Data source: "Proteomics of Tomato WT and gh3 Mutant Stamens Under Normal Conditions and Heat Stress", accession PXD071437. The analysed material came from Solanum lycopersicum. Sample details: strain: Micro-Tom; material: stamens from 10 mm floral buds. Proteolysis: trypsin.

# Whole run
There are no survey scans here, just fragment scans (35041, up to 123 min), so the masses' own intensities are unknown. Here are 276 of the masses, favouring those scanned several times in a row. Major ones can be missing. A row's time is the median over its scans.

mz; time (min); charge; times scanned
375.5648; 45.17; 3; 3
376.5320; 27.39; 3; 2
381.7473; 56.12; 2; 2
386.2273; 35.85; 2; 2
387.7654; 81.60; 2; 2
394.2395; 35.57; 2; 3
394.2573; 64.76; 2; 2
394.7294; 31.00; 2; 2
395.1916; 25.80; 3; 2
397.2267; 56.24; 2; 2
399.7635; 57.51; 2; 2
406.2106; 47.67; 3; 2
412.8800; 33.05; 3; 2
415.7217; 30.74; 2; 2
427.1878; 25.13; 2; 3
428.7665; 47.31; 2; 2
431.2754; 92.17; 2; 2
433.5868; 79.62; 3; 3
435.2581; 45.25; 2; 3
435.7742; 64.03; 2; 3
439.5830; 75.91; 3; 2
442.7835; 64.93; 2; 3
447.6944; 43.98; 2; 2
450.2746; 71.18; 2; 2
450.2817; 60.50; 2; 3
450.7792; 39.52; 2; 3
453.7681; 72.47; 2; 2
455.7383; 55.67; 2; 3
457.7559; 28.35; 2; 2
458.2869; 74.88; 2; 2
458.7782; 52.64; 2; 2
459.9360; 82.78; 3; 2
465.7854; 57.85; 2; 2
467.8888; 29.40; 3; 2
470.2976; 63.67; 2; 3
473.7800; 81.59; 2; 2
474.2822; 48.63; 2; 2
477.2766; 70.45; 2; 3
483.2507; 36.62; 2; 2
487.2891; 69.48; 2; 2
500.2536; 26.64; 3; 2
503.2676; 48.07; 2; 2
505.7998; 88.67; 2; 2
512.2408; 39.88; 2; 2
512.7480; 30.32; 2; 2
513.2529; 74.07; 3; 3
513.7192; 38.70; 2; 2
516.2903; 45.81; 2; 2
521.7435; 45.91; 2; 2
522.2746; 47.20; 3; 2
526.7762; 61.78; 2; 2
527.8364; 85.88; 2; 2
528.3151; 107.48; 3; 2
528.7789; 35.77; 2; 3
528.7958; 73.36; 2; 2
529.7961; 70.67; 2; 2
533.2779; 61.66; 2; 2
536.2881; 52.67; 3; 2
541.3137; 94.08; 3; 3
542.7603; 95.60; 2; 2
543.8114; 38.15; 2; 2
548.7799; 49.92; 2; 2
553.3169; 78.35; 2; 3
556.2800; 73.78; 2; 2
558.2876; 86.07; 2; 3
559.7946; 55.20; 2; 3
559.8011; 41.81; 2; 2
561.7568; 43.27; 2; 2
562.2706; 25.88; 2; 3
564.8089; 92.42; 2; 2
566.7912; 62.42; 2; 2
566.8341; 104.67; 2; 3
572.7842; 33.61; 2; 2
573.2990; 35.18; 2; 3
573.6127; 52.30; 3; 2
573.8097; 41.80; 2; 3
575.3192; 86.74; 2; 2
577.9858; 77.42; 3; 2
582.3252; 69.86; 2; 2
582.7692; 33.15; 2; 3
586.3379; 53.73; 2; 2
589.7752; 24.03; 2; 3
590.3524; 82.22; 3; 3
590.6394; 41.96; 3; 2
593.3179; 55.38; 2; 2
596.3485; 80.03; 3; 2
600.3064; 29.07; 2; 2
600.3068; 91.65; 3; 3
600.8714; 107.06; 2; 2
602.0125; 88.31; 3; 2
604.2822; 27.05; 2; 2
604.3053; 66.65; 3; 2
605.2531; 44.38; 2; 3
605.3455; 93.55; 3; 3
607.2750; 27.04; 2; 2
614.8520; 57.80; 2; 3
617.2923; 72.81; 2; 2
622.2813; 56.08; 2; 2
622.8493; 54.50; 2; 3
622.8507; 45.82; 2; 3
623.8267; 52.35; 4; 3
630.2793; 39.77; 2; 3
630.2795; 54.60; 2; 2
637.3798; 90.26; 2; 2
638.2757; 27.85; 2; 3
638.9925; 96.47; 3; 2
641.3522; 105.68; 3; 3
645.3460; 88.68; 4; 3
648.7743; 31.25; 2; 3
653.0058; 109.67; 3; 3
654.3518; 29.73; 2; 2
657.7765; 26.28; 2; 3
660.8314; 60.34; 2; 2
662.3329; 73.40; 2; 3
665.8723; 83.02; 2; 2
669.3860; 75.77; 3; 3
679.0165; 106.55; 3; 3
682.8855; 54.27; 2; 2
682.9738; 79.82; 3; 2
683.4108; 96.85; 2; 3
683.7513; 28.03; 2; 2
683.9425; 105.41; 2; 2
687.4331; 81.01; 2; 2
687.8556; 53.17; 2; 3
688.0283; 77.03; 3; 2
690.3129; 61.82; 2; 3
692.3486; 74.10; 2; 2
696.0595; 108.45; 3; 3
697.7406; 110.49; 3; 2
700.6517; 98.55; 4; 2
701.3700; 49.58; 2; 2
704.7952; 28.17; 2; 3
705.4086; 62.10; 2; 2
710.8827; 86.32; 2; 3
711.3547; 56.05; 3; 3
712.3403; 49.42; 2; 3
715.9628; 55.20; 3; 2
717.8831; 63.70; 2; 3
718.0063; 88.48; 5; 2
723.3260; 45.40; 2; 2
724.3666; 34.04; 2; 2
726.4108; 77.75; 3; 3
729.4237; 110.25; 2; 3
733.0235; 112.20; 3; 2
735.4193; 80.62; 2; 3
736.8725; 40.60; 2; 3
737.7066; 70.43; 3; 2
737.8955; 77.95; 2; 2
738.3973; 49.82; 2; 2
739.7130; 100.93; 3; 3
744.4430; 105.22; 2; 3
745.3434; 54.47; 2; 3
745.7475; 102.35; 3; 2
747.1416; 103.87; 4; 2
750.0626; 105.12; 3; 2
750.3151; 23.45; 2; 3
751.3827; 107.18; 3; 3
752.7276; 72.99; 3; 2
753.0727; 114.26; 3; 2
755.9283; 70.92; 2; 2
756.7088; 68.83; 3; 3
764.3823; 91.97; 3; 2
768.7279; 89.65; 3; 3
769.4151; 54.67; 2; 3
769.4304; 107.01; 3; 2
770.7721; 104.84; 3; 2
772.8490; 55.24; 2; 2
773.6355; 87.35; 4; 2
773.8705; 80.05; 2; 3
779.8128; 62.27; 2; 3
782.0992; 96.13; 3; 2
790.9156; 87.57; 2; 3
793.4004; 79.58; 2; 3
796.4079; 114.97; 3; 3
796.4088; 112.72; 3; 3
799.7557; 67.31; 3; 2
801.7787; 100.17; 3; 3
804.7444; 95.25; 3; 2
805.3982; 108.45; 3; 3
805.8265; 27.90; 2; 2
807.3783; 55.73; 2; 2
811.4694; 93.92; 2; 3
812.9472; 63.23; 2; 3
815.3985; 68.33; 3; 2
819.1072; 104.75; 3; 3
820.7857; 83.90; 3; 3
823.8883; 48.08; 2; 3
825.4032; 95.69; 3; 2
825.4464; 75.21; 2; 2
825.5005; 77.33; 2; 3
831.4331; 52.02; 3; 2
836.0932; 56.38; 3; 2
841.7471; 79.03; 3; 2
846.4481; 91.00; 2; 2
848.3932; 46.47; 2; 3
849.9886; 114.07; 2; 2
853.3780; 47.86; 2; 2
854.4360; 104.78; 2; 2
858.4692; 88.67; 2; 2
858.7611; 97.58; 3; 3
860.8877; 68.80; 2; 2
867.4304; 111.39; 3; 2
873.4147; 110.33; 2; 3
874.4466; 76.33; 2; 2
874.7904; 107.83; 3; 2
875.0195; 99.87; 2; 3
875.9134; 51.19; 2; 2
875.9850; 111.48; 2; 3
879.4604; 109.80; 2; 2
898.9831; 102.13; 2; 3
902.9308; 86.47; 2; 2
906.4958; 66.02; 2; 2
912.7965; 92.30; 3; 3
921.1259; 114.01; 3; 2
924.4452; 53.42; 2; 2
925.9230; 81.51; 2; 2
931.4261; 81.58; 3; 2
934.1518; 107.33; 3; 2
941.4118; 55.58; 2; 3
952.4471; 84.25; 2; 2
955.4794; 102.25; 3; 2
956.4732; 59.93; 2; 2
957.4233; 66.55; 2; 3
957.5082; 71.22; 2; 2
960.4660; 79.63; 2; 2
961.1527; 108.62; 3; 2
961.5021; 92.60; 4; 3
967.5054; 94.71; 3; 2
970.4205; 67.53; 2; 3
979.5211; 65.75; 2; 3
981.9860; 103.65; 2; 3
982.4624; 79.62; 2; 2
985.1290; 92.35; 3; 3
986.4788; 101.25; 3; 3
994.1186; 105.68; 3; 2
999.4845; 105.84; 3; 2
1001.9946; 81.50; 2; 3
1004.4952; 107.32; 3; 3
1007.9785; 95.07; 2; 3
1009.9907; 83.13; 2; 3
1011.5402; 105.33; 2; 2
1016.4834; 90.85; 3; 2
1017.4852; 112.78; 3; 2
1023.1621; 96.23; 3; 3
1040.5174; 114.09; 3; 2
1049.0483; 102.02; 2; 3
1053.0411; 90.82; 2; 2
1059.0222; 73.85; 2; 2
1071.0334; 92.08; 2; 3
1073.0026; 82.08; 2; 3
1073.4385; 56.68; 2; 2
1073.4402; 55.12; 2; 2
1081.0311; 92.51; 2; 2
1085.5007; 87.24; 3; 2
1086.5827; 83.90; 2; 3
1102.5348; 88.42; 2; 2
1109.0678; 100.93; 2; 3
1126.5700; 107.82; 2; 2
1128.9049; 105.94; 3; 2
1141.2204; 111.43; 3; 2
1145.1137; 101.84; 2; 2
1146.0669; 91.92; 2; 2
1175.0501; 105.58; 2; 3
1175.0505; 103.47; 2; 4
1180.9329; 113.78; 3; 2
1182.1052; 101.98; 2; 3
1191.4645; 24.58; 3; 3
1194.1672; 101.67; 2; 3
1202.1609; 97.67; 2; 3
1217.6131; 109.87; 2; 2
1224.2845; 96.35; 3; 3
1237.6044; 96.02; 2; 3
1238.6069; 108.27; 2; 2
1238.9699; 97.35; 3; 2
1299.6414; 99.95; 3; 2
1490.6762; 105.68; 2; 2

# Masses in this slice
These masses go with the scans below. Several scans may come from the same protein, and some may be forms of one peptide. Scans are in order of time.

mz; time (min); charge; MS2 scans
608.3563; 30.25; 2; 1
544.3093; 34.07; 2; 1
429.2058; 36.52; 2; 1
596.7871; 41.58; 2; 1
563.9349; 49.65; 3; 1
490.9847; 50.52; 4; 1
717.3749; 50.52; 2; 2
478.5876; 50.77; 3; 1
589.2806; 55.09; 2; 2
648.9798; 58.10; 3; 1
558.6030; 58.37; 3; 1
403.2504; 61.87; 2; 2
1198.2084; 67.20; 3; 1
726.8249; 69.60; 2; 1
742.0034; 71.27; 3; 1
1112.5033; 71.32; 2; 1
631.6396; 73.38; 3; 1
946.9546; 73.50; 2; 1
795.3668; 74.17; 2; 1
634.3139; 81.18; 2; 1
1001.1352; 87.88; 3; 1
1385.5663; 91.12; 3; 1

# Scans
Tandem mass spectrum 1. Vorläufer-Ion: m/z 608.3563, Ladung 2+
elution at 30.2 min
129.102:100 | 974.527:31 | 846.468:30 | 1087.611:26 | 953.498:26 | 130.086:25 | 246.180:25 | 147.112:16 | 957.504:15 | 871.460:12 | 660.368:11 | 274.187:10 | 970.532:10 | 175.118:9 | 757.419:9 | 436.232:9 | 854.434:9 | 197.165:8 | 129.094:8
Peak assignments:
mz,ion
147.11,y1 +K
246.18,y2 +V
660.37,y6
846.47,y8 +SV
974.53,y9 +Q
1087.61,y10 +L
757.42,b7
871.46,b8 +N
436.23,b8 2+
970.53,b9 +V
129.10,y1-H2O
130.09,y1-NH3
957.50,y9-NH3
854.43,b8-NH3
953.50,b9-NH3
First choice: KLQSVSNNVVK 99%
From: Beta-fructofuranosidase (A0A3Q7IMP2)

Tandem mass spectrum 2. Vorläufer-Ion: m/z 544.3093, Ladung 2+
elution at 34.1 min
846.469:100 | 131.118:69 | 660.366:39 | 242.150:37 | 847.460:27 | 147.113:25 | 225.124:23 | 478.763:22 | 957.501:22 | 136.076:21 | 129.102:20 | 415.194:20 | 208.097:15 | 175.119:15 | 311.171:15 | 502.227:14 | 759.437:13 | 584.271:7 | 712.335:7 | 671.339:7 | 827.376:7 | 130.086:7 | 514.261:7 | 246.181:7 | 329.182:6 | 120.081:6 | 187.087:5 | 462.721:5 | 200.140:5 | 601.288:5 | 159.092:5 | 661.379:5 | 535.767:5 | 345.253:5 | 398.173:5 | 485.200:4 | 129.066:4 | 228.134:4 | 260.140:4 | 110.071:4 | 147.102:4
Against scan 1, this peptide measures about 128.09 Da lighter. The peaks in common include scan 1's y1, y2, y6 and y8.
Peak assignments:
mz,ion
147.11,y1 +K
246.18,y2 +V
345.25,y3 +V
660.37,y6 +SNN
759.44,y7 +V
846.47,y8 +S
242.15,b2 +LQ
329.18,b3 +S
129.10,y1-H2O
130.09,y1-NH3
957.50,y9-NH3
478.76,y9-H2O 2+
225.12,b2-NH3
311.17,b3-H2O
415.19,int(VSNN)
First choice: LQSVSNNVVK 99%
From: Beta-fructofuranosidase (A0A3Q7IMP2)

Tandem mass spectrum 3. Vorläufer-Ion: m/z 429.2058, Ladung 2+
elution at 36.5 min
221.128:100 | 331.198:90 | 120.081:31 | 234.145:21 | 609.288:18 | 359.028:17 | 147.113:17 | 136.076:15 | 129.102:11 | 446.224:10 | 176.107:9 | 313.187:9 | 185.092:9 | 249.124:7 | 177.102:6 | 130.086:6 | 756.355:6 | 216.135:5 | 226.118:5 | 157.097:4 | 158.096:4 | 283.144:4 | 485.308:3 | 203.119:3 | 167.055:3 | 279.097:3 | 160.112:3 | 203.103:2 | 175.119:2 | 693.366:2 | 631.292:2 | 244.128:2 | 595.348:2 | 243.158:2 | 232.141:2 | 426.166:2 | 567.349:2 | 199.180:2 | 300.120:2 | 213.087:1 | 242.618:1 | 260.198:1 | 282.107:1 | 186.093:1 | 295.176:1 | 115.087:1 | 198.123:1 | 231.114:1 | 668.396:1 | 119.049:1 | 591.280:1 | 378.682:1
Peak assignments:
mz,ion
147.11,y1 +K
234.15,y2 +S
331.20,y3 +P
446.22,y4 +D
609.29,y5 +Y
756.36,y6 +F
378.68,y6 2+
249.12,b2 +TF
129.10,y1-H2O
130.09,y1-NH3
216.14,y2-H2O
313.19,y3-H2O
591.28,y5-H2O
231.11,b2-H2O
221.13,a2
157.10,int(PS-CO)
185.09,int(PS)
213.09,int(DP)
279.10,int(YD)
282.11,int(DPS-H2O)
300.12,int(DPS)
426.17,int(FYD)
120.08,imm(F)
136.08,imm(Y)
First choice: TFYDPSK 99%
From: Beta-fructofuranosidase (A0A3Q7IMP2)

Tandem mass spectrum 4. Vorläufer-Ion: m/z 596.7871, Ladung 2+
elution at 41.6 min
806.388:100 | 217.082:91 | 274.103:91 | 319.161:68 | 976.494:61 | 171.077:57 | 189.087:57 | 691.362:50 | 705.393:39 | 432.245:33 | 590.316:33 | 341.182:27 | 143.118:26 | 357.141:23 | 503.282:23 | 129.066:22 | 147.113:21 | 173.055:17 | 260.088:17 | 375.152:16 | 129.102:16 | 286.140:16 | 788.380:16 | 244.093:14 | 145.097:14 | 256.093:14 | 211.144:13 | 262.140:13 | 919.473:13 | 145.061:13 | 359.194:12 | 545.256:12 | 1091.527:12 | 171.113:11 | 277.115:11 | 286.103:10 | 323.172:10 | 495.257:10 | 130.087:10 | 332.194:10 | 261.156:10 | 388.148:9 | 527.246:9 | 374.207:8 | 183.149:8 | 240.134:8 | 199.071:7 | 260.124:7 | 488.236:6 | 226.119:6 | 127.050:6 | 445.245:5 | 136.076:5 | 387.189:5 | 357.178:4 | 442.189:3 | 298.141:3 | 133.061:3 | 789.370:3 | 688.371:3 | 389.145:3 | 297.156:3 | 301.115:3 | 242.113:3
Peak assignments:
mz,ion
147.11,y1 +K
262.14,y2 +D
319.16,y3 +G
432.25,y4 +I
503.28,y5 +A
590.32,y6 +S
691.36,y7 +T
806.39,y8 +D
919.47,y9 +L
976.49,y10 +G
1091.53,y11 +D
217.08,b2 +TD
274.10,b3 +G
387.19,b4 +L
129.10,y1-H2O
130.09,y1-NH3
788.38,y8-H2O
789.37,y8-NH3
199.07,b2-H2O
256.09,b3-H2O
189.09,a2
359.19,a4
143.12,int(GL-CO)
171.11,int(GL)
173.06,int(DG)
242.11,int(TSA-H2O)
260.12,int(TSA)
286.14,int(DGL)
357.18,int(AIGD)
375.15,int(DTSA)
First choice: TDGLDTSAIGDK 99%
From: Beta-fructofuranosidase (A0A3Q7IMP2)
Probably mixed in: SGDQVPLYANK, 2+, precursor 596.30. Ions: b2 145.06, b3 260.09, y2 261.16, y3 332.19, b4 388.15, y4 495.26, y6 705.39

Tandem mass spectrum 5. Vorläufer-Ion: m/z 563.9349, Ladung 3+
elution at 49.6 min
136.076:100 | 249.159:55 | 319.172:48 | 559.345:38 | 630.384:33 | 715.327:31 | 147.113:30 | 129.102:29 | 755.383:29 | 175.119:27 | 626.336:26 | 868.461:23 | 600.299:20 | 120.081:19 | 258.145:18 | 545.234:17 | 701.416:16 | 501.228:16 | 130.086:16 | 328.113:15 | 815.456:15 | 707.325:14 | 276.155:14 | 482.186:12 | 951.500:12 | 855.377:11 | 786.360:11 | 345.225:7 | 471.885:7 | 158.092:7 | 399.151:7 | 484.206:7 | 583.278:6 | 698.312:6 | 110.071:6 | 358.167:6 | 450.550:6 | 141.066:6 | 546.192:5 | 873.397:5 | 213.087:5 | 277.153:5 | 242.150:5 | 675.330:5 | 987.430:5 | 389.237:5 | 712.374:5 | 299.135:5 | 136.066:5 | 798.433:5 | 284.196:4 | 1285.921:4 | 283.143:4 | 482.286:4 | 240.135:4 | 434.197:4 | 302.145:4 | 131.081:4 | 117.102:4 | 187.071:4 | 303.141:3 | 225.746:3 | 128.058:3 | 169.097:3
Peak assignments:
mz,ion
175.12,y1 +R
345.23,y3 +GL
482.29,y4 +H
626.34,y6 +GS
755.38,y7 +E
868.46,y8 +I
707.33,y13 2+
471.89,y13 3+
277.15,b2 +YI
158.09,y1-NH3
276.16,y5-H2O 2+
951.50,y9-CH4SO
675.33,y13-CH4SO 2+
698.31,y13-H2O 2+
249.16,a2
328.11,int(PDD)
399.15,int(PDDA)
110.07,imm(H)
136.08,imm(Y)
First choice: YIPDDAM[+15.9949]IEGSHGLR 99%
From: Beta-fructofuranosidase (A0A3Q7IMP2)

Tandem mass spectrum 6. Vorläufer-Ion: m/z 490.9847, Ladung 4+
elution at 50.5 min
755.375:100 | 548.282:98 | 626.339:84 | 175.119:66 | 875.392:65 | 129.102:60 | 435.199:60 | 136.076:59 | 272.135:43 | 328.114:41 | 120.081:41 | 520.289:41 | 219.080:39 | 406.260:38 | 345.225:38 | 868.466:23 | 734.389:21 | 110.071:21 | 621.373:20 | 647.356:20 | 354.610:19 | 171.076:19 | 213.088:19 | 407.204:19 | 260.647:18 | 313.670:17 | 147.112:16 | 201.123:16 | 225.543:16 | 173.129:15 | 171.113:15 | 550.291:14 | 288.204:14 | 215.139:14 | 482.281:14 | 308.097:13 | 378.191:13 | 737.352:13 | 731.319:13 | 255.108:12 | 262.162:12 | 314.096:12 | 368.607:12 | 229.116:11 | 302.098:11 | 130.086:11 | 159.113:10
Against scan 5, this peptide measures about 271.13 Da heavier. Recurring here: scan 5's y1, y3, y4, y6, y7 and y8. Shifted by that mass: that scan's b2 to 548.28 (b4 here).
Peak assignments:
mz,ion
175.12,y1 +R
288.20,y2 +L
345.23,y3 +G
482.28,y4 +H
626.34,y6 +GS
313.67,y6 2+
755.38,y7 +E
378.19,y7 2+
868.47,y8 +I
272.14,b2 +DR
435.20,b3 +Y
548.28,b4 +I
875.39,b7 +PDD
255.11,b2-NH3
731.32,b13-H2O 2+
407.20,a3
520.29,a4
171.11,int(GL)
213.09,int(PD)
219.08,int(AM[+15.9949])
302.10,int(DDA)
328.11,int(PDD)
110.07,imm(H)
136.08,imm(Y)
First choice: DRYIPDDAM[+15.9949]IEGSHGLR 99%
From: Beta-fructofuranosidase (A0A3Q7IMP2)

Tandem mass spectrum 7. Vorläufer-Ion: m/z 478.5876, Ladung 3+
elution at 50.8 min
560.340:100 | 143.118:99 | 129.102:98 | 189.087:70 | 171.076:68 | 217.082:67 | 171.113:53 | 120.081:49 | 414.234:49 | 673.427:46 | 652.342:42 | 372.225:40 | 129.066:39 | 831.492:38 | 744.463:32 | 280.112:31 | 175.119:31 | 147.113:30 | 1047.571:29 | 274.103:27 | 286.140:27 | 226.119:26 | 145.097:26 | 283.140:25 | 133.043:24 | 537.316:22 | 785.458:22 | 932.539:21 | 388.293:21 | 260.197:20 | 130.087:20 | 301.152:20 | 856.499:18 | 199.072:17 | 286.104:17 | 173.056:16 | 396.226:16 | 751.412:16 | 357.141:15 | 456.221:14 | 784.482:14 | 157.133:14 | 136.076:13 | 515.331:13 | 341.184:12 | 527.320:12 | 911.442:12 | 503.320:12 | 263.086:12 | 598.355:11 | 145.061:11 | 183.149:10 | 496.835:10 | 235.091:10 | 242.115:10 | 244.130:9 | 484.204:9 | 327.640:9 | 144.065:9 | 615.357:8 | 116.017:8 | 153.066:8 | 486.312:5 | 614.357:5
Compared with scan 4, this peptide measures about 241.18 Da heavier. The peaks in common include scan 4's b2, b3 and y1. Shifted by that mass: that scan's y2 to 503.32 (y4 here), y3 to 560.34 (y5 here), y4 to 673.43 (y6 here), y5 to 744.46 (y7 here), y6 to 831.49 (y8 here).
Peak assignments:
mz,ion
147.11,y1 +K
260.20,y2 +I
388.29,y3 +K
503.32,y4 +D
560.34,y5 +G
673.43,y6 +I
744.46,y7 +A
831.49,y8 +S
932.54,y9 +T
1047.57,y10 +D
217.08,b2 +TD
274.10,b3 +G
129.10,y1-H2O
130.09,y1-NH3
199.07,b2-H2O
484.20,b5-H2O
189.09,a2
286.14,int(DGL)
301.15,int(GDK)
414.23,int(IGDK)
First choice: TDGLDTSAIGDKIK 99%
From: Beta-fructofuranosidase (A0A3Q7IMP2)

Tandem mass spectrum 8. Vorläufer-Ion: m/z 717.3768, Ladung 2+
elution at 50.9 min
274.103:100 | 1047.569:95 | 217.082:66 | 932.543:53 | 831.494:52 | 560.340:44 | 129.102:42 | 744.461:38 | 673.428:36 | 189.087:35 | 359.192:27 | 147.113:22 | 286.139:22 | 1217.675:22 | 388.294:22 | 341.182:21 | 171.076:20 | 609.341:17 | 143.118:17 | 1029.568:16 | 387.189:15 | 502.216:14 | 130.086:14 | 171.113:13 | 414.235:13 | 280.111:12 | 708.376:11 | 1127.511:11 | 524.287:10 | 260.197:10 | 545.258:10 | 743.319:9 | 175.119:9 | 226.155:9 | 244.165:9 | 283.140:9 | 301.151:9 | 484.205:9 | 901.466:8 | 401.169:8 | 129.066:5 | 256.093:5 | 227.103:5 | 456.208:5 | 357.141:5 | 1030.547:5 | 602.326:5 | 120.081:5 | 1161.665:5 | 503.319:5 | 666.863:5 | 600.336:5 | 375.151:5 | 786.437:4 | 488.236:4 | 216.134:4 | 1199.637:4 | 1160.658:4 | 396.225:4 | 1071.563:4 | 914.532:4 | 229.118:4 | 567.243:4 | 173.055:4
Same neutral mass as scan 7, at another charge and at about the same time. Shared peaks include scan 7's y3, y4, y5, y6, y7, y8, y9 and y10.
Peak assignments:
mz,ion
147.11,y1 +K
260.20,y2 +I
388.29,y3 +K
503.32,y4 +D
560.34,y5 +G
673.43,y6 +I
744.46,y7 +A
831.49,y8 +S
932.54,y9 +T
1047.57,y10 +D
524.29,y10 2+
1160.66,y11 +L
1217.68,y12 +G
609.34,y12 2+
217.08,b2 +TD
274.10,b3 +G
387.19,b4 +L
502.22,b5 +D
129.10,y1-H2O
130.09,y1-NH3
914.53,y9-H2O
1029.57,y10-H2O
1030.55,y10-NH3
600.34,y12-H2O 2+
256.09,b3-H2O
484.21,b5-H2O
743.32,b8-H2O
189.09,a2
359.19,a4
708.38,parent-H2O 2+
143.12,int(GL-CO)
171.11,int(GL)
173.06,int(DG)
229.12,int(LD)
286.14,int(DGL)
301.15,int(GDK)
375.15,int(DTSA)
401.17,int(DGLD)
414.24,int(IGDK)
1161.67,y11 13C
First choice: TDGLDTSAIGDKIK 99%
From: Beta-fructofuranosidase (A0A3Q7IMP2)

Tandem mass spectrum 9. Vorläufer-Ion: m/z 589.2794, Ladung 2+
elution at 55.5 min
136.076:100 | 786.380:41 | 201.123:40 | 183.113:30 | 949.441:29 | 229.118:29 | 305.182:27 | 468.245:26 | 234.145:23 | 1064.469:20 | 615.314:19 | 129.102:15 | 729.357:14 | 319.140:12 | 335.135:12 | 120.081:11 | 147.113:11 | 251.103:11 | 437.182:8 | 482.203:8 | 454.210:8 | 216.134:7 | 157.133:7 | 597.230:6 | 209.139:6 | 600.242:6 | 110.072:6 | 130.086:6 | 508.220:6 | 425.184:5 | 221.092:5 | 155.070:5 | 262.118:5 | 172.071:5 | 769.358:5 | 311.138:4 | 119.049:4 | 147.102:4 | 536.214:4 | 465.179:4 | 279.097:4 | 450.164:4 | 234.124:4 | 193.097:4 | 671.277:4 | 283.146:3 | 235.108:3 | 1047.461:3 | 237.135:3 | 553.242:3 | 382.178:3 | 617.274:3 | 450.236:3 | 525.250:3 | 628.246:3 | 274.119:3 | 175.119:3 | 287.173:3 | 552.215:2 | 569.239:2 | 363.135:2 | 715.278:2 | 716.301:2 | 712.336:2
Peak assignments:
mz,ion
147.11,y1 +K
234.15,y2 +S
305.18,y3 +A
468.25,y4 +Y
615.31,y5 +F
729.36,y6 +N
786.38,y7 +G
949.44,y8 +Y
1064.47,y9 +D
229.12,b2 +LD
129.10,y1-H2O
130.09,y1-NH3
216.13,y2-H2O
287.17,y3-H2O
450.24,y4-H2O
712.34,y6-NH3
769.36,y7-NH3
201.12,a2
172.07,int(GN)
193.10,int(YG-CO)
221.09,int(YG)
234.12,int(NF-CO)
235.11,int(YA)
251.10,int(DY-CO)
262.12,int(NF)
279.10,int(DY)
283.15,int(FY-CO)
311.14,int(FY)
319.14,int(GNF)
335.14,int(YGN)
382.18,int(FYA)
425.18,int(NFY)
450.16,int(DYGN)
482.20,int(YGNF)
120.08,imm(F)
136.08,imm(Y)
First choice: LDYGNFYASK 80%; alternatively IDYGNFYASK 20%
These differ only by I and L, which have the same mass.
From: Beta-fructofuranosidase (A0A3Q7IMP2)

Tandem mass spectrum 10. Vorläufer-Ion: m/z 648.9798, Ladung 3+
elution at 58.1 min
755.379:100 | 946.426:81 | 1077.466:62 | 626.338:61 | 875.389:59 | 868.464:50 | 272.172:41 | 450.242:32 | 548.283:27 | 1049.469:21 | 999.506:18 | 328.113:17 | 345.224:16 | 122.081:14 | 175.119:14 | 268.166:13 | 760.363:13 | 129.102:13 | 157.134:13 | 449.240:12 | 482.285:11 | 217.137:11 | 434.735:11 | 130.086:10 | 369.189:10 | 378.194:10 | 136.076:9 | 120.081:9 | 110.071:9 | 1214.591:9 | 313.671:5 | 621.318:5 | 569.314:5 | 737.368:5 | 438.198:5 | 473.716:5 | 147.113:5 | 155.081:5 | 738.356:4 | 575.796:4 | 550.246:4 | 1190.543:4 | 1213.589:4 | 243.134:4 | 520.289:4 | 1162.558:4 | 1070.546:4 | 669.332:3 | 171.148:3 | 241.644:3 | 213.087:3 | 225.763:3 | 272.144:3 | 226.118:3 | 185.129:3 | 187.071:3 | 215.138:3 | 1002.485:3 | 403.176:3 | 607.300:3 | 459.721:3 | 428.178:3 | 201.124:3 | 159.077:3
Relative to scan 6, this peptide measures about 15.99 Da lighter. Shared peaks include that scan's y1, y3, y4, y6, y6 2+, y7, y7 2+ and y8.
Peak assignments:
mz,ion
175.12,y1 +R
345.22,y3 +GL
482.29,y4 +H
241.64,y4 2+
569.31,y5 +S
626.34,y6 +G
313.67,y6 2+
755.38,y7 +E
378.19,y7 2+
868.46,y8 +I
434.74,y8 2+
999.51,y9 +M
1070.55,y10 +A
548.28,b4
760.36,b6 +PD
875.39,b7 +D
438.20,b7 2+
946.43,b8 +A
473.72,b8 2+
1077.47,b9 +M
1190.54,b10 +I
737.37,y7-H2O
738.36,y7-NH3
369.19,y7-H2O 2+
520.29,a4
1049.47,a9
1162.56,a10
159.08,int(DA-CO)
187.07,int(DA)
213.09,int(PD)
215.14,int(IE-CO)
243.13,int(IE)
328.11,int(PDD)
110.07,imm(H)
136.08,imm(Y)
First choice: DRYIPDDAMIEGSHGLR 99%
From: Beta-fructofuranosidase (A0A3Q7IMP2)

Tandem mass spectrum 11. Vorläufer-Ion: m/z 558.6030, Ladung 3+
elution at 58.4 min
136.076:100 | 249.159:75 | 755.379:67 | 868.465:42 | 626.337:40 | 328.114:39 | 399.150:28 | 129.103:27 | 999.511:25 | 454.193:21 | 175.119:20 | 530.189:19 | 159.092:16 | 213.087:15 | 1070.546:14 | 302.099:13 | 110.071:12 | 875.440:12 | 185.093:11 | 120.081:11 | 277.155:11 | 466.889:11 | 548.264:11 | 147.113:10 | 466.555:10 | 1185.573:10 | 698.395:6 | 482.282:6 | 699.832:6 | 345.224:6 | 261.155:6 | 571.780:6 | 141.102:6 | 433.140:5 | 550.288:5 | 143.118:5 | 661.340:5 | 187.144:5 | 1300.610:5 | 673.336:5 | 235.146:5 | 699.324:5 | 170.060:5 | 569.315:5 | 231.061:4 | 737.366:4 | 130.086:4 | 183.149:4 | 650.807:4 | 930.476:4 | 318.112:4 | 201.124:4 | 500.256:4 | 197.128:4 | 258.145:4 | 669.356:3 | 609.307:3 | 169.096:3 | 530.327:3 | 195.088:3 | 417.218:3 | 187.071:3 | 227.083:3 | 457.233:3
Relative to scan 5, the neutral mass is about 16.00 Da lighter. The peaks in common include scan 5's b2, y1, y3, y4, y6, y7 and y8. Moved by the same mass, divided by the ion's charge: that scan's y13 2+ to 699.32, y13 3+ to 466.56.
Peak assignments:
mz,ion
175.12,y1 +R
345.22,y3 +GL
482.28,y4 +H
569.32,y5 +S
626.34,y6 +G
755.38,y7 +E
868.47,y8 +I
999.51,y9 +M
500.26,y9 2+
1070.55,y10 +A
1185.57,y11 +D
1300.61,y12 +D
650.81,y12 2+
699.32,y13 2+ +P
466.56,y13 3+
277.16,b2 +YI
609.31,y6-NH3
737.37,y7-H2O
249.16,a2
185.09,int(PD-CO)
187.07,int(DA)
195.09,int(HG)
213.09,int(PD)
231.06,int(DD)
302.10,int(DDA)
318.11,int(DAM)
328.11,int(PDD)
399.15,int(PDDA)
433.14,int(DDAM)
530.19,int(PDDAM)
110.07,imm(H)
136.08,imm(Y)
466.89,y13 3+ 13C
699.83,y13 2+ 13C
First choice: YIPDDAMIEGSHGLR 99%
From: Beta-fructofuranosidase (A0A3Q7IMP2)

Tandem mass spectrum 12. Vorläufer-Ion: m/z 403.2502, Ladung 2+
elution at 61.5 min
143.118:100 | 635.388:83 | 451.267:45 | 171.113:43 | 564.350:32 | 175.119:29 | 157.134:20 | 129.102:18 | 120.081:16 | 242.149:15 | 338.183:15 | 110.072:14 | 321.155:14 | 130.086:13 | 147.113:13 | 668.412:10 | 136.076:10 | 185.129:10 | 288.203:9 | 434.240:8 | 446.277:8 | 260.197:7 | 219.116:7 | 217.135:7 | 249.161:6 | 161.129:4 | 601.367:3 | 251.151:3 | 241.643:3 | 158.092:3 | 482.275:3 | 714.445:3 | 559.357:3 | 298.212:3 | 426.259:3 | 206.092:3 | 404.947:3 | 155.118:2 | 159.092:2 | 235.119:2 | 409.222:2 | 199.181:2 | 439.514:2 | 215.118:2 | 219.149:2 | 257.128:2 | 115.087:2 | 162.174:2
Peak assignments:
mz,ion
175.12,y1 +R
338.18,y2 +Y
451.27,y3 +L
564.35,y4 +I
635.39,y5 +A
171.11,b2 +GL
242.15,b3 +A
158.09,y1-NH3
321.16,y2-NH3
434.24,y3-NH3
143.12,a2
157.13,int(LA-CO)
185.13,int(LA)
298.21,int(LAI)
136.08,imm(Y)
First choice: GLAILYR 99%
From: Beta-fructofuranosidase (A0A3Q7IMP2)

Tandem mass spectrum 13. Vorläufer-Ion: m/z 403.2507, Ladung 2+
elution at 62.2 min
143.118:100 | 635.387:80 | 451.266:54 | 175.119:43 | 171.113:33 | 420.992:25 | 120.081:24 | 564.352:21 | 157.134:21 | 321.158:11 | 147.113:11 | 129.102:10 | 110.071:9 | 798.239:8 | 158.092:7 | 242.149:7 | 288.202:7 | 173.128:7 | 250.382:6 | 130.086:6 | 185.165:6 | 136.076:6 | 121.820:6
The same precursor as scan 12. Recurring here: scan 12's b2, b3, y1, y3, y4 and y5.
Peak assignments:
mz,ion
175.12,y1 +R
451.27,y3 +LY
564.35,y4 +I
635.39,y5 +A
171.11,b2 +GL
242.15,b3 +A
158.09,y1-NH3
321.16,y2-NH3
143.12,a2
136.08,imm(Y)
First choice: GLAILYR 98%
From: Beta-fructofuranosidase (A0A3Q7IMP2)

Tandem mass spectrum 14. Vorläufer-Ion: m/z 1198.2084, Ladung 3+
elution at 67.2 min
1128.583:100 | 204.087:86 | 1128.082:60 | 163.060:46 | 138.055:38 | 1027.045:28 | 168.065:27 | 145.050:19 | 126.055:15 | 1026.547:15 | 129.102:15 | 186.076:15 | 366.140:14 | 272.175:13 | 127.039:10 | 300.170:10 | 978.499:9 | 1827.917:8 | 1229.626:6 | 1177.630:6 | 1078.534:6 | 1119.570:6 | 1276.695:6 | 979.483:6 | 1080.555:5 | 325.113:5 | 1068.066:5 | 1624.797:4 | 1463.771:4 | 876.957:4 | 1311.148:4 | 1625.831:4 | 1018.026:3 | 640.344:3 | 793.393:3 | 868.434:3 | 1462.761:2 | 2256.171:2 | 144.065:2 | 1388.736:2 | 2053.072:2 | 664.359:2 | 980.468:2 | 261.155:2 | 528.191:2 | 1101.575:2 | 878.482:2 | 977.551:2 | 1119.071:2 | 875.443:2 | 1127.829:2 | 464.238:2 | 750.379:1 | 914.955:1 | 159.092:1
Peak assignments:
mz,ion
261.16,y2 +NK
875.44,y8
1624.80,y15
876.96,y16 2+ +K
300.17,b2 +WI
640.34,b5 +KPD
868.43,b7 +NN
1177.63,b10 +PLV
1276.70,b11 +V
1462.76,b13 +AD
129.10,y1-H2O
272.18,a2
138.06,HexNAc fragment
144.07,HexNAc fragment
168.07,HexNAc-2H2O
186.08,HexNAc-H2O
204.09,HexNAc
366.14,HexHexNAc
528.19,Hex2HexNAc
1026.55,Y0 2+
1128.08,Y1 2+
1229.63,Y2 2+
159.09,imm(W)
1027.05,Y0 2+ 13C
1128.58,Y1 2+ 13C
First choice: WIKPDNNPLVVADESIN[+1540.5285]K 90%
From: Beta-fructofuranosidase (A0A3Q7IMP2)

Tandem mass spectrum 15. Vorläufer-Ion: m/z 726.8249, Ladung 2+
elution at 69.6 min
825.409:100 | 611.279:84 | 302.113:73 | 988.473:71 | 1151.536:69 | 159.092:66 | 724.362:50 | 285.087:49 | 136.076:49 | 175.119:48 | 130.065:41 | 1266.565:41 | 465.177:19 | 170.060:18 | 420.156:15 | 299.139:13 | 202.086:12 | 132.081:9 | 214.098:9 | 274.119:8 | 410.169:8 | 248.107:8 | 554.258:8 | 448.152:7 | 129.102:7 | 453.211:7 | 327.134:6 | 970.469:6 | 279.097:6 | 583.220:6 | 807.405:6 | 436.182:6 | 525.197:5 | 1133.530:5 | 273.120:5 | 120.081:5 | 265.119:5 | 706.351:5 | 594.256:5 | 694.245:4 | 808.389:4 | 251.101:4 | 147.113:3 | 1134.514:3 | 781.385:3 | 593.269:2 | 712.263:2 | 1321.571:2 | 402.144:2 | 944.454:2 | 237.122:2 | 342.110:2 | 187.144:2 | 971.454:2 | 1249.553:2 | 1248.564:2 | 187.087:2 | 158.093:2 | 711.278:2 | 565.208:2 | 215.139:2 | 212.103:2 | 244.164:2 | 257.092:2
Peak assignments:
mz,ion
175.12,y1 +R
453.21,y3 +YD
554.26,y4 +T
611.28,y5 +G
724.36,y6 +I
825.41,y7 +T
988.47,y8 +Y
1151.54,y9 +Y
1266.57,y10 +D
302.11,b2 +WD
465.18,b3 +Y
158.09,y1-NH3
273.12,y2-NH3
436.18,y3-NH3
593.27,y5-H2O
594.26,y5-NH3
706.35,y6-H2O
807.41,y7-H2O
808.39,y7-NH3
970.47,y8-H2O
971.45,y8-NH3
1133.53,y9-H2O
1134.51,y9-NH3
1248.56,y10-H2O
711.28,b5-H2O
274.12,a2
187.14,int(TI-CO)
215.14,int(TI)
237.12,int(YT-CO)
251.10,int(DY-CO)
265.12,int(YT)
279.10,int(DY)
299.14,int(YY-CO)
327.13,int(YY)
136.08,imm(Y)
159.09,imm(W)
First choice: WDYYTIGTYDR 99%
From: Beta-fructofuranosidase (A0A3Q7IMP2)

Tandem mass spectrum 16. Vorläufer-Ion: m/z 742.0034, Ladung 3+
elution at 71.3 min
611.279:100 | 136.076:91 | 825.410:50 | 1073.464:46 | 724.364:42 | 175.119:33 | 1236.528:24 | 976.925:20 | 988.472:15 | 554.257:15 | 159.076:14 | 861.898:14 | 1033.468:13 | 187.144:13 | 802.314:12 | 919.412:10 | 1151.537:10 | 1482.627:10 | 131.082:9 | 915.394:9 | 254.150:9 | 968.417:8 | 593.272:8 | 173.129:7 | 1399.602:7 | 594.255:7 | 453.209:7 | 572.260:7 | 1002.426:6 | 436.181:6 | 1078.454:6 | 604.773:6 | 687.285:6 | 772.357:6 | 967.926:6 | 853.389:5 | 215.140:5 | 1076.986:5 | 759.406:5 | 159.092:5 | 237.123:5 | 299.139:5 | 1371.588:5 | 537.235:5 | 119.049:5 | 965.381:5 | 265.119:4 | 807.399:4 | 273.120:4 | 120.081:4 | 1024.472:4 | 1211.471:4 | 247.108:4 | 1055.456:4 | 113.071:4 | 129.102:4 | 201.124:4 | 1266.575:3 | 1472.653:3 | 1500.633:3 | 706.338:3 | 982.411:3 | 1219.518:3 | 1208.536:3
Relative to scan 15, this peptide measures about 771.35 Da heavier. The peaks in common include that scan's y3, y4, y5, y6, y7, y8, y9 and y10. Shifted by that mass: that scan's b2 to 1073.46 (b9 here), b3 to 1236.53 (b10 here).
Peak assignments:
mz,ion
175.12,y1 +R
453.21,y3 +YD
554.26,y4 +T
611.28,y5 +G
724.36,y6 +I
825.41,y7 +T
988.47,y8 +Y
1151.54,y9 +Y
1266.58,y10 +D
861.90,y13 2+ +NRW
919.41,y14 2+ +D
976.93,y15 2+ +D
1033.47,y16 2+ +L
1076.99,y17 2+ +S
159.08,b2 +AS
772.36,b7
1073.46,b9 +WD
537.24,b9 2+
1236.53,b10 +Y
1399.60,b11 +Y
1500.63,b12 +T
967.93,b16 2+
273.12,y2-NH3
436.18,y3-NH3
593.27,y5-H2O
594.26,y5-NH3
807.40,y7-H2O
853.39,y13-NH3 2+
968.42,y15-NH3 2+
254.15,b3-H2O
1055.46,b9-H2O
1482.63,b12-H2O
131.08,a2
1208.54,a10
1472.65,a12
173.13,int(SL-CO)
187.14,int(TI-CO)
201.12,int(SL)
215.14,int(TI)
237.12,int(YT-CO)
247.11,int(YT-H2O)
265.12,int(YT)
572.26,int(DNRW)
136.08,imm(Y)
159.09,imm(W)
First choice: ASLDDNRWDYYTIGTYDR 99%
From: Beta-fructofuranosidase (A0A3Q7IMP2)

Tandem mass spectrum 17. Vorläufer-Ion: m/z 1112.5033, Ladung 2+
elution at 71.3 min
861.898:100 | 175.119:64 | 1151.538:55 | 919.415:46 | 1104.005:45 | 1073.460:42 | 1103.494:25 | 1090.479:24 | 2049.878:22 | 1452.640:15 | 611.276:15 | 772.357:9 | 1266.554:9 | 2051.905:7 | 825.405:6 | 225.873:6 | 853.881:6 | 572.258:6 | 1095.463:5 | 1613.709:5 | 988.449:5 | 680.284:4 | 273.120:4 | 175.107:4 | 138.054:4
Same neutral mass as scan 16, at another charge and at about the same time. Shared peaks include that scan's b9, y1, y5, y7, y9, y10, y13 2+ and y14 2+.
Peak assignments:
mz,ion
175.12,y1 +R
611.28,y5
825.41,y7 +TI
1151.54,y9 +YY
1266.55,y10 +D
1452.64,y11 +W
861.90,y13 2+ +NR
919.42,y14 2+ +D
772.36,b7
1073.46,b9 +WD
1613.71,b13
2049.88,b17
273.12,y2-NH3
1103.49,parent-H2O 2+
1104.01,parent-NH3 2+
572.26,int(DNRW)
First choice: ASLDDNRWDYYTIGTYDR 90%
From: Beta-fructofuranosidase (A0A3Q7IMP2)

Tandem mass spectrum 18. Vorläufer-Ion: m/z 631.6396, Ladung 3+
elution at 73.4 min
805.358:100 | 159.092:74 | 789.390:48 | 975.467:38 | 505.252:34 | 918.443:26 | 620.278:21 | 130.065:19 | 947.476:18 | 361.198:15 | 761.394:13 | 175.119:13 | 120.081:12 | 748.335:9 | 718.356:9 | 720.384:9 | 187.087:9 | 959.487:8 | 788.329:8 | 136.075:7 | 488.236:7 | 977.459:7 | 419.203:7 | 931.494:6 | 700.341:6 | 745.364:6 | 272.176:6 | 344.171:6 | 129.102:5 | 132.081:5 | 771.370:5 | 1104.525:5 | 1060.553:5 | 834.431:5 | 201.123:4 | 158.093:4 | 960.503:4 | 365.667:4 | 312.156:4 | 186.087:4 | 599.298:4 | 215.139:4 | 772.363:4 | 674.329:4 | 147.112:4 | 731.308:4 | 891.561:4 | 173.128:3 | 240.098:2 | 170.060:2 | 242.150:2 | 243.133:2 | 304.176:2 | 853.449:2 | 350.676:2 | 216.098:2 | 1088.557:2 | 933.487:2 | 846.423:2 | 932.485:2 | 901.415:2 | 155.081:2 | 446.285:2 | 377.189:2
Peak assignments:
mz,ion
175.12,y1 +R
361.20,y2 +W
505.25,y4 +GS
620.28,y5 +D
748.34,y6 +Q
805.36,y7 +G
918.44,y8 +L
1104.53,y9 +W
304.18,b2 +FR
419.20,b3 +D
718.36,b6 +PTT
789.39,b7 +A
975.47,b8 +W
488.24,b8 2+
1088.56,b9 +L
158.09,y1-NH3
344.17,y2-NH3
731.31,y6-NH3
365.67,y6-H2O 2+
788.33,y7-NH3
901.42,y8-NH3
599.30,b5-H2O
700.34,b6-H2O
350.68,b6-H2O 2+
772.36,b7-NH3
761.39,a7
947.48,a8
1060.55,a9
186.09,int(GQ)
120.08,imm(F)
159.09,imm(W)
First choice: FRDPTTAWLGQDGSWR 99%
From: Beta-fructofuranosidase (A0A3Q7IMP2)

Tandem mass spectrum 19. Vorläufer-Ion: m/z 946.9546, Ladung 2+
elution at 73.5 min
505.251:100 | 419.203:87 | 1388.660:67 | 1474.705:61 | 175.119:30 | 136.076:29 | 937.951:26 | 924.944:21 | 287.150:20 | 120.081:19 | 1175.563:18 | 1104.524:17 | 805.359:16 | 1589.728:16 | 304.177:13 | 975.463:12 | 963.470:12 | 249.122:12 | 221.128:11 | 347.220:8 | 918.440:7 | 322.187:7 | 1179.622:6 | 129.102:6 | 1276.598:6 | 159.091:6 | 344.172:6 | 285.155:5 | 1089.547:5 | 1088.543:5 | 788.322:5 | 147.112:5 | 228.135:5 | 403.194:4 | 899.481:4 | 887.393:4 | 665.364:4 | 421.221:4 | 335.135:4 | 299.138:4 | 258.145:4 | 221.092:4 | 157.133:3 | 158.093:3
The same neutral mass as scan 18, in a different charge state and at about the same time. Shared peaks include that scan's b3, b8, b9, y1, y4, y7, y8 and y9.
Peak assignments:
mz,ion
175.12,y1 +R
505.25,y4 +GSW
805.36,y7 +GQD
918.44,y8 +L
1104.52,y9 +W
1175.56,y10 +A
1276.60,y11 +T
1474.71,y13 +PT
1589.73,y14 +D
304.18,b2 +FR
419.20,b3 +D
975.46,b8
1088.54,b9 +L
1388.66,b12 +GQD
158.09,y1-NH3
344.17,y2-NH3
788.32,y7-NH3
287.15,b2-NH3
937.95,parent-H2O 2+
120.08,imm(F)
159.09,imm(W)
1089.55,b9 13C
First choice: FRDPTTAWLGQDGSWR 99%
From: Beta-fructofuranosidase (A0A3Q7IMP2)

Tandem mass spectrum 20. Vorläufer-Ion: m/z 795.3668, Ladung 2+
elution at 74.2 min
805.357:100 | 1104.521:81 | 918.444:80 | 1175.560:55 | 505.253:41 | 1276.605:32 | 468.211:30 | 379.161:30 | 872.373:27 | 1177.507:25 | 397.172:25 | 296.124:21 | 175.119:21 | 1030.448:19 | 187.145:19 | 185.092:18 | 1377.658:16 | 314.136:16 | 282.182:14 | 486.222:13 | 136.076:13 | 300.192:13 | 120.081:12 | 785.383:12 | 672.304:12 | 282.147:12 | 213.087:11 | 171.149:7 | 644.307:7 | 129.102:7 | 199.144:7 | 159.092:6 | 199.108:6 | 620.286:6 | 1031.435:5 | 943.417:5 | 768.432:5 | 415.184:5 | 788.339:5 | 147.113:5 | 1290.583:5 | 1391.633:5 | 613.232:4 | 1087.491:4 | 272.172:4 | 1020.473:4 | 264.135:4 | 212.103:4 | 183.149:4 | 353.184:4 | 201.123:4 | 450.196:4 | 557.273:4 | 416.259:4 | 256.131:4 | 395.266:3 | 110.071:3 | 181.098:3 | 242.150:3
Relative to scan 19, the neutral mass is about 303.18 Da lighter. Shared peaks include that scan's y1, y4, y7, y8, y9, y10 and y11. Moved by the same mass: that scan's b9 to 785.38 (b7 here).
Peak assignments:
mz,ion
175.12,y1 +R
505.25,y4 +GSW
620.29,y5 +D
805.36,y7 +GQ
918.44,y8 +L
1104.52,y9 +W
1175.56,y10 +A
1276.61,y11 +T
1377.66,y12 +T
213.09,b2 +DP
314.14,b3 +T
415.18,b4 +T
486.22,b5 +A
672.30,b6 +W
785.38,b7 +L
788.34,y7-NH3
1087.49,y9-NH3
296.12,b3-H2O
397.17,b4-H2O
468.21,b5-H2O
185.09,a2
644.31,a6
181.10,int(PT-H2O)
199.11,int(PT)
557.27,int(PTTAW)
159.09,imm(W)
First choice: DPTTAWLGQDGSWR 90%
From: Beta-fructofuranosidase (A0A3Q7IMP2)

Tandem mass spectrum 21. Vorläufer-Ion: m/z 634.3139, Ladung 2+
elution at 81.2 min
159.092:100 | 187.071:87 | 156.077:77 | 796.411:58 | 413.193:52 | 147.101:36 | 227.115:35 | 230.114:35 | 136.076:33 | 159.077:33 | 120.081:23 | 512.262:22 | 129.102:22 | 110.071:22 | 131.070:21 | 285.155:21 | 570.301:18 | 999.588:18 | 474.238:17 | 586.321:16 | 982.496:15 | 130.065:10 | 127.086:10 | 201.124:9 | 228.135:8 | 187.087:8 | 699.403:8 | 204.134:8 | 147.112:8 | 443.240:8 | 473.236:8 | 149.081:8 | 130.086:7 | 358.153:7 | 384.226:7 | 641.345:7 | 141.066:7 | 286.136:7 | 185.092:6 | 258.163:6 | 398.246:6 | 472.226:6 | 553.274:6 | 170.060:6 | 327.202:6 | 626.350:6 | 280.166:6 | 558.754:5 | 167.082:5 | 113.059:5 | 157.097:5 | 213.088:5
Peak assignments:
mz,ion
156.08,y1 +H
227.12,y2 +A
413.19,y3 +W
512.26,y4 +V
796.41,y7 +GNI
982.50,y8 +W
187.07,b2 +GE
286.14,b3 +V
159.08,a2
228.14,int(NI)
285.16,int(GNI)
327.20,int(NIV)
358.15,int(WGN)
384.23,int(GNIV)
110.07,imm(H)
159.09,imm(W)
First choice: GEVWGNIVWAH 99%
From: Beta-fructofuranosidase (A0A3Q7IMP2)

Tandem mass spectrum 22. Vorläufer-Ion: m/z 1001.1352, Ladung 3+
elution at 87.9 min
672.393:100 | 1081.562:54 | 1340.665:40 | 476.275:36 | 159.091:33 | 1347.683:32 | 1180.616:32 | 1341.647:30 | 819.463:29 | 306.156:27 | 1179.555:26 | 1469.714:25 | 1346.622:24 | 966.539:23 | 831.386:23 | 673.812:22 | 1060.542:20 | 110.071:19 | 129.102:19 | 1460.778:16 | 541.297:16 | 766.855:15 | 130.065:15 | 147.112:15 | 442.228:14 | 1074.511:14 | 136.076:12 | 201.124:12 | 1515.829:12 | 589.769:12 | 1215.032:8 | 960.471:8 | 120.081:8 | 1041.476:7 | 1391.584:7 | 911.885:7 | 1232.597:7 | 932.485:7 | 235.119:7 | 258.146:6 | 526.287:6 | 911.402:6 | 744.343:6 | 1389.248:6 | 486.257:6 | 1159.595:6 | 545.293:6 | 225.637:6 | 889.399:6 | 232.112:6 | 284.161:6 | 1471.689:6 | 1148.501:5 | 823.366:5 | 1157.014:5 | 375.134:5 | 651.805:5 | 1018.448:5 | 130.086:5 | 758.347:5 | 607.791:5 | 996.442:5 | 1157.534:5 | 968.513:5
Peak assignments:
mz,ion
147.11,y1 +K
476.28,y4 +SLE
672.39,y6 +PV
819.46,y7 +F
966.54,y8 +F
1081.56,y9 +D
1180.62,y10 +V
1340.67,y11 +C[+57.0215]
1469.71,y12 +E
306.16,b3 +APH
960.47,b9
1074.51,b10 +N
1232.60,b12 +TG
1346.62,b13 +N
673.81,b13 2+
766.86,b14 2+ +W
831.39,b15 2+ +E
911.40,b16 2+ +C[+57.0215]
1018.45,b18 2+ +VD
129.10,y1-H2O
130.09,y1-NH3
258.15,y2-H2O
1157.53,b11-H2O
607.79,b12-H2O 2+
758.35,b14-NH3 2+
1157.01,b20-NH3 2+
201.12,int(SL)
235.12,int(PH)
284.16,int(PVS)
375.13,int(C[+57.0215]VD)
526.29,int(PVSLE)
110.07,imm(H)
120.08,imm(F)
159.09,imm(W)
First choice: APHPFHSSVNTGNWEC[+57.0215]VDFFPVSLEK 99%
From: Beta-fructofuranosidase (A0A3Q7IMP2)

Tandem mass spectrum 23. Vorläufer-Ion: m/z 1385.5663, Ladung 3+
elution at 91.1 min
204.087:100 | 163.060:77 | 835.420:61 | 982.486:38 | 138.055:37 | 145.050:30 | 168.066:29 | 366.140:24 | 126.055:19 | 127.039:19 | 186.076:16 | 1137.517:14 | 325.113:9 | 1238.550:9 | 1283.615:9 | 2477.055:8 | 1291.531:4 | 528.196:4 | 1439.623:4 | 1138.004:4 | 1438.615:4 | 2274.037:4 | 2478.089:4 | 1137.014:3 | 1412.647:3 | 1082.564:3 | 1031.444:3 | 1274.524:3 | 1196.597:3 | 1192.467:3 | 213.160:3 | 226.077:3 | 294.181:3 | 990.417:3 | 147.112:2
Peak assignments:
mz,ion
147.11,y1 +K
294.18,y2 +F
835.42,y7
982.49,y8 +F
1196.60,y10 +DV
1283.62,y11 +S
1412.65,y12 +E
213.16,b2 +VL
990.42,b8
1192.47,b10 +SD
1291.53,b11 +V
1438.62,b12 +F
1274.52,b11-NH3
138.06,HexNAc fragment
168.07,HexNAc-2H2O
186.08,HexNAc-H2O
204.09,HexNAc
366.14,HexHexNAc
528.20,Hex2HexNAc
1137.01,Y0 2+
1238.55,Y1 2+
1439.62,b12 13C
First choice: VLMGWC[+57.0215]NESDVFPTDDIFK carrying about 1882 Da of N-glycan of unsettled composition 90%
From: Beta-fructofuranosidase (A0A3Q7IMP2)

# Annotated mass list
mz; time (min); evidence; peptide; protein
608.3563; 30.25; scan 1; KLQSVSNNVVK; Beta-fructofuranosidase (A0A3Q7IMP2)
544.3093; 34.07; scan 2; LQSVSNNVVK; Beta-fructofuranosidase (A0A3Q7IMP2)
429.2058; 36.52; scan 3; TFYDPSK; Beta-fructofuranosidase (A0A3Q7IMP2)
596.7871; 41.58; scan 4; TDGLDTSAIGDK; Beta-fructofuranosidase (A0A3Q7IMP2)
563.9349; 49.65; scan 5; YIPDDAM[+15.9949]IEGSHGLR; Beta-fructofuranosidase (A0A3Q7IMP2)
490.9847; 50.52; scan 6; DRYIPDDAM[+15.9949]IEGSHGLR; Beta-fructofuranosidase (A0A3Q7IMP2)
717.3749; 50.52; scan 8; TDGLDTSAIGDKIK; Beta-fructofuranosidase (A0A3Q7IMP2)
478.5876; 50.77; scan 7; TDGLDTSAIGDKIK; Beta-fructofuranosidase (A0A3Q7IMP2)
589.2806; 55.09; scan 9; LDYGNFYASK (I or L uncertain); Beta-fructofuranosidase (A0A3Q7IMP2)
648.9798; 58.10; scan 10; DRYIPDDAMIEGSHGLR; Beta-fructofuranosidase (A0A3Q7IMP2)
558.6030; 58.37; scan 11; YIPDDAMIEGSHGLR; Beta-fructofuranosidase (A0A3Q7IMP2)
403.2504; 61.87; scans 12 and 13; GLAILYR; Beta-fructofuranosidase (A0A3Q7IMP2)
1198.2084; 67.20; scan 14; WIKPDNNPLVVADESIN[+1540.5285]K; Beta-fructofuranosidase (A0A3Q7IMP2)
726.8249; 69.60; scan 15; WDYYTIGTYDR; Beta-fructofuranosidase (A0A3Q7IMP2)
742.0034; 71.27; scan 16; ASLDDNRWDYYTIGTYDR; Beta-fructofuranosidase (A0A3Q7IMP2)
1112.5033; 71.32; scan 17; ASLDDNRWDYYTIGTYDR; Beta-fructofuranosidase (A0A3Q7IMP2)
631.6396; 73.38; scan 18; FRDPTTAWLGQDGSWR; Beta-fructofuranosidase (A0A3Q7IMP2)
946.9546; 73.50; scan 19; FRDPTTAWLGQDGSWR; Beta-fructofuranosidase (A0A3Q7IMP2)
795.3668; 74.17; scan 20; DPTTAWLGQDGSWR; Beta-fructofuranosidase (A0A3Q7IMP2)
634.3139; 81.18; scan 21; GEVWGNIVWAH; Beta-fructofuranosidase (A0A3Q7IMP2)
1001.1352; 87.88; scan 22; APHPFHSSVNTGNWEC[+57.0215]VDFFPVSLEK; Beta-fructofuranosidase (A0A3Q7IMP2)
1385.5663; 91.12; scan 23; VLMGWC[+57.0215]NESDVFPTDDIFK, glycosylated (about 1882 Da of glycan, composition uncertain); Beta-fructofuranosidase (A0A3Q7IMP2)

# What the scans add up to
- Scans 1, 2, 3, 4, 5, 6, 7, 8, 9, 10, 11, 12, 13, 14, 15, 16, 17, 18, 19, 20, 21, 22 and 23: 17 peptides of Beta-fructofuranosidase (A0A3Q7IMP2). These scans cover residues 32-42, 78-88, 160-177, 180-195, 207-213, 223-262, 267-284, 287-320 and 324-342 of its 1128 residues.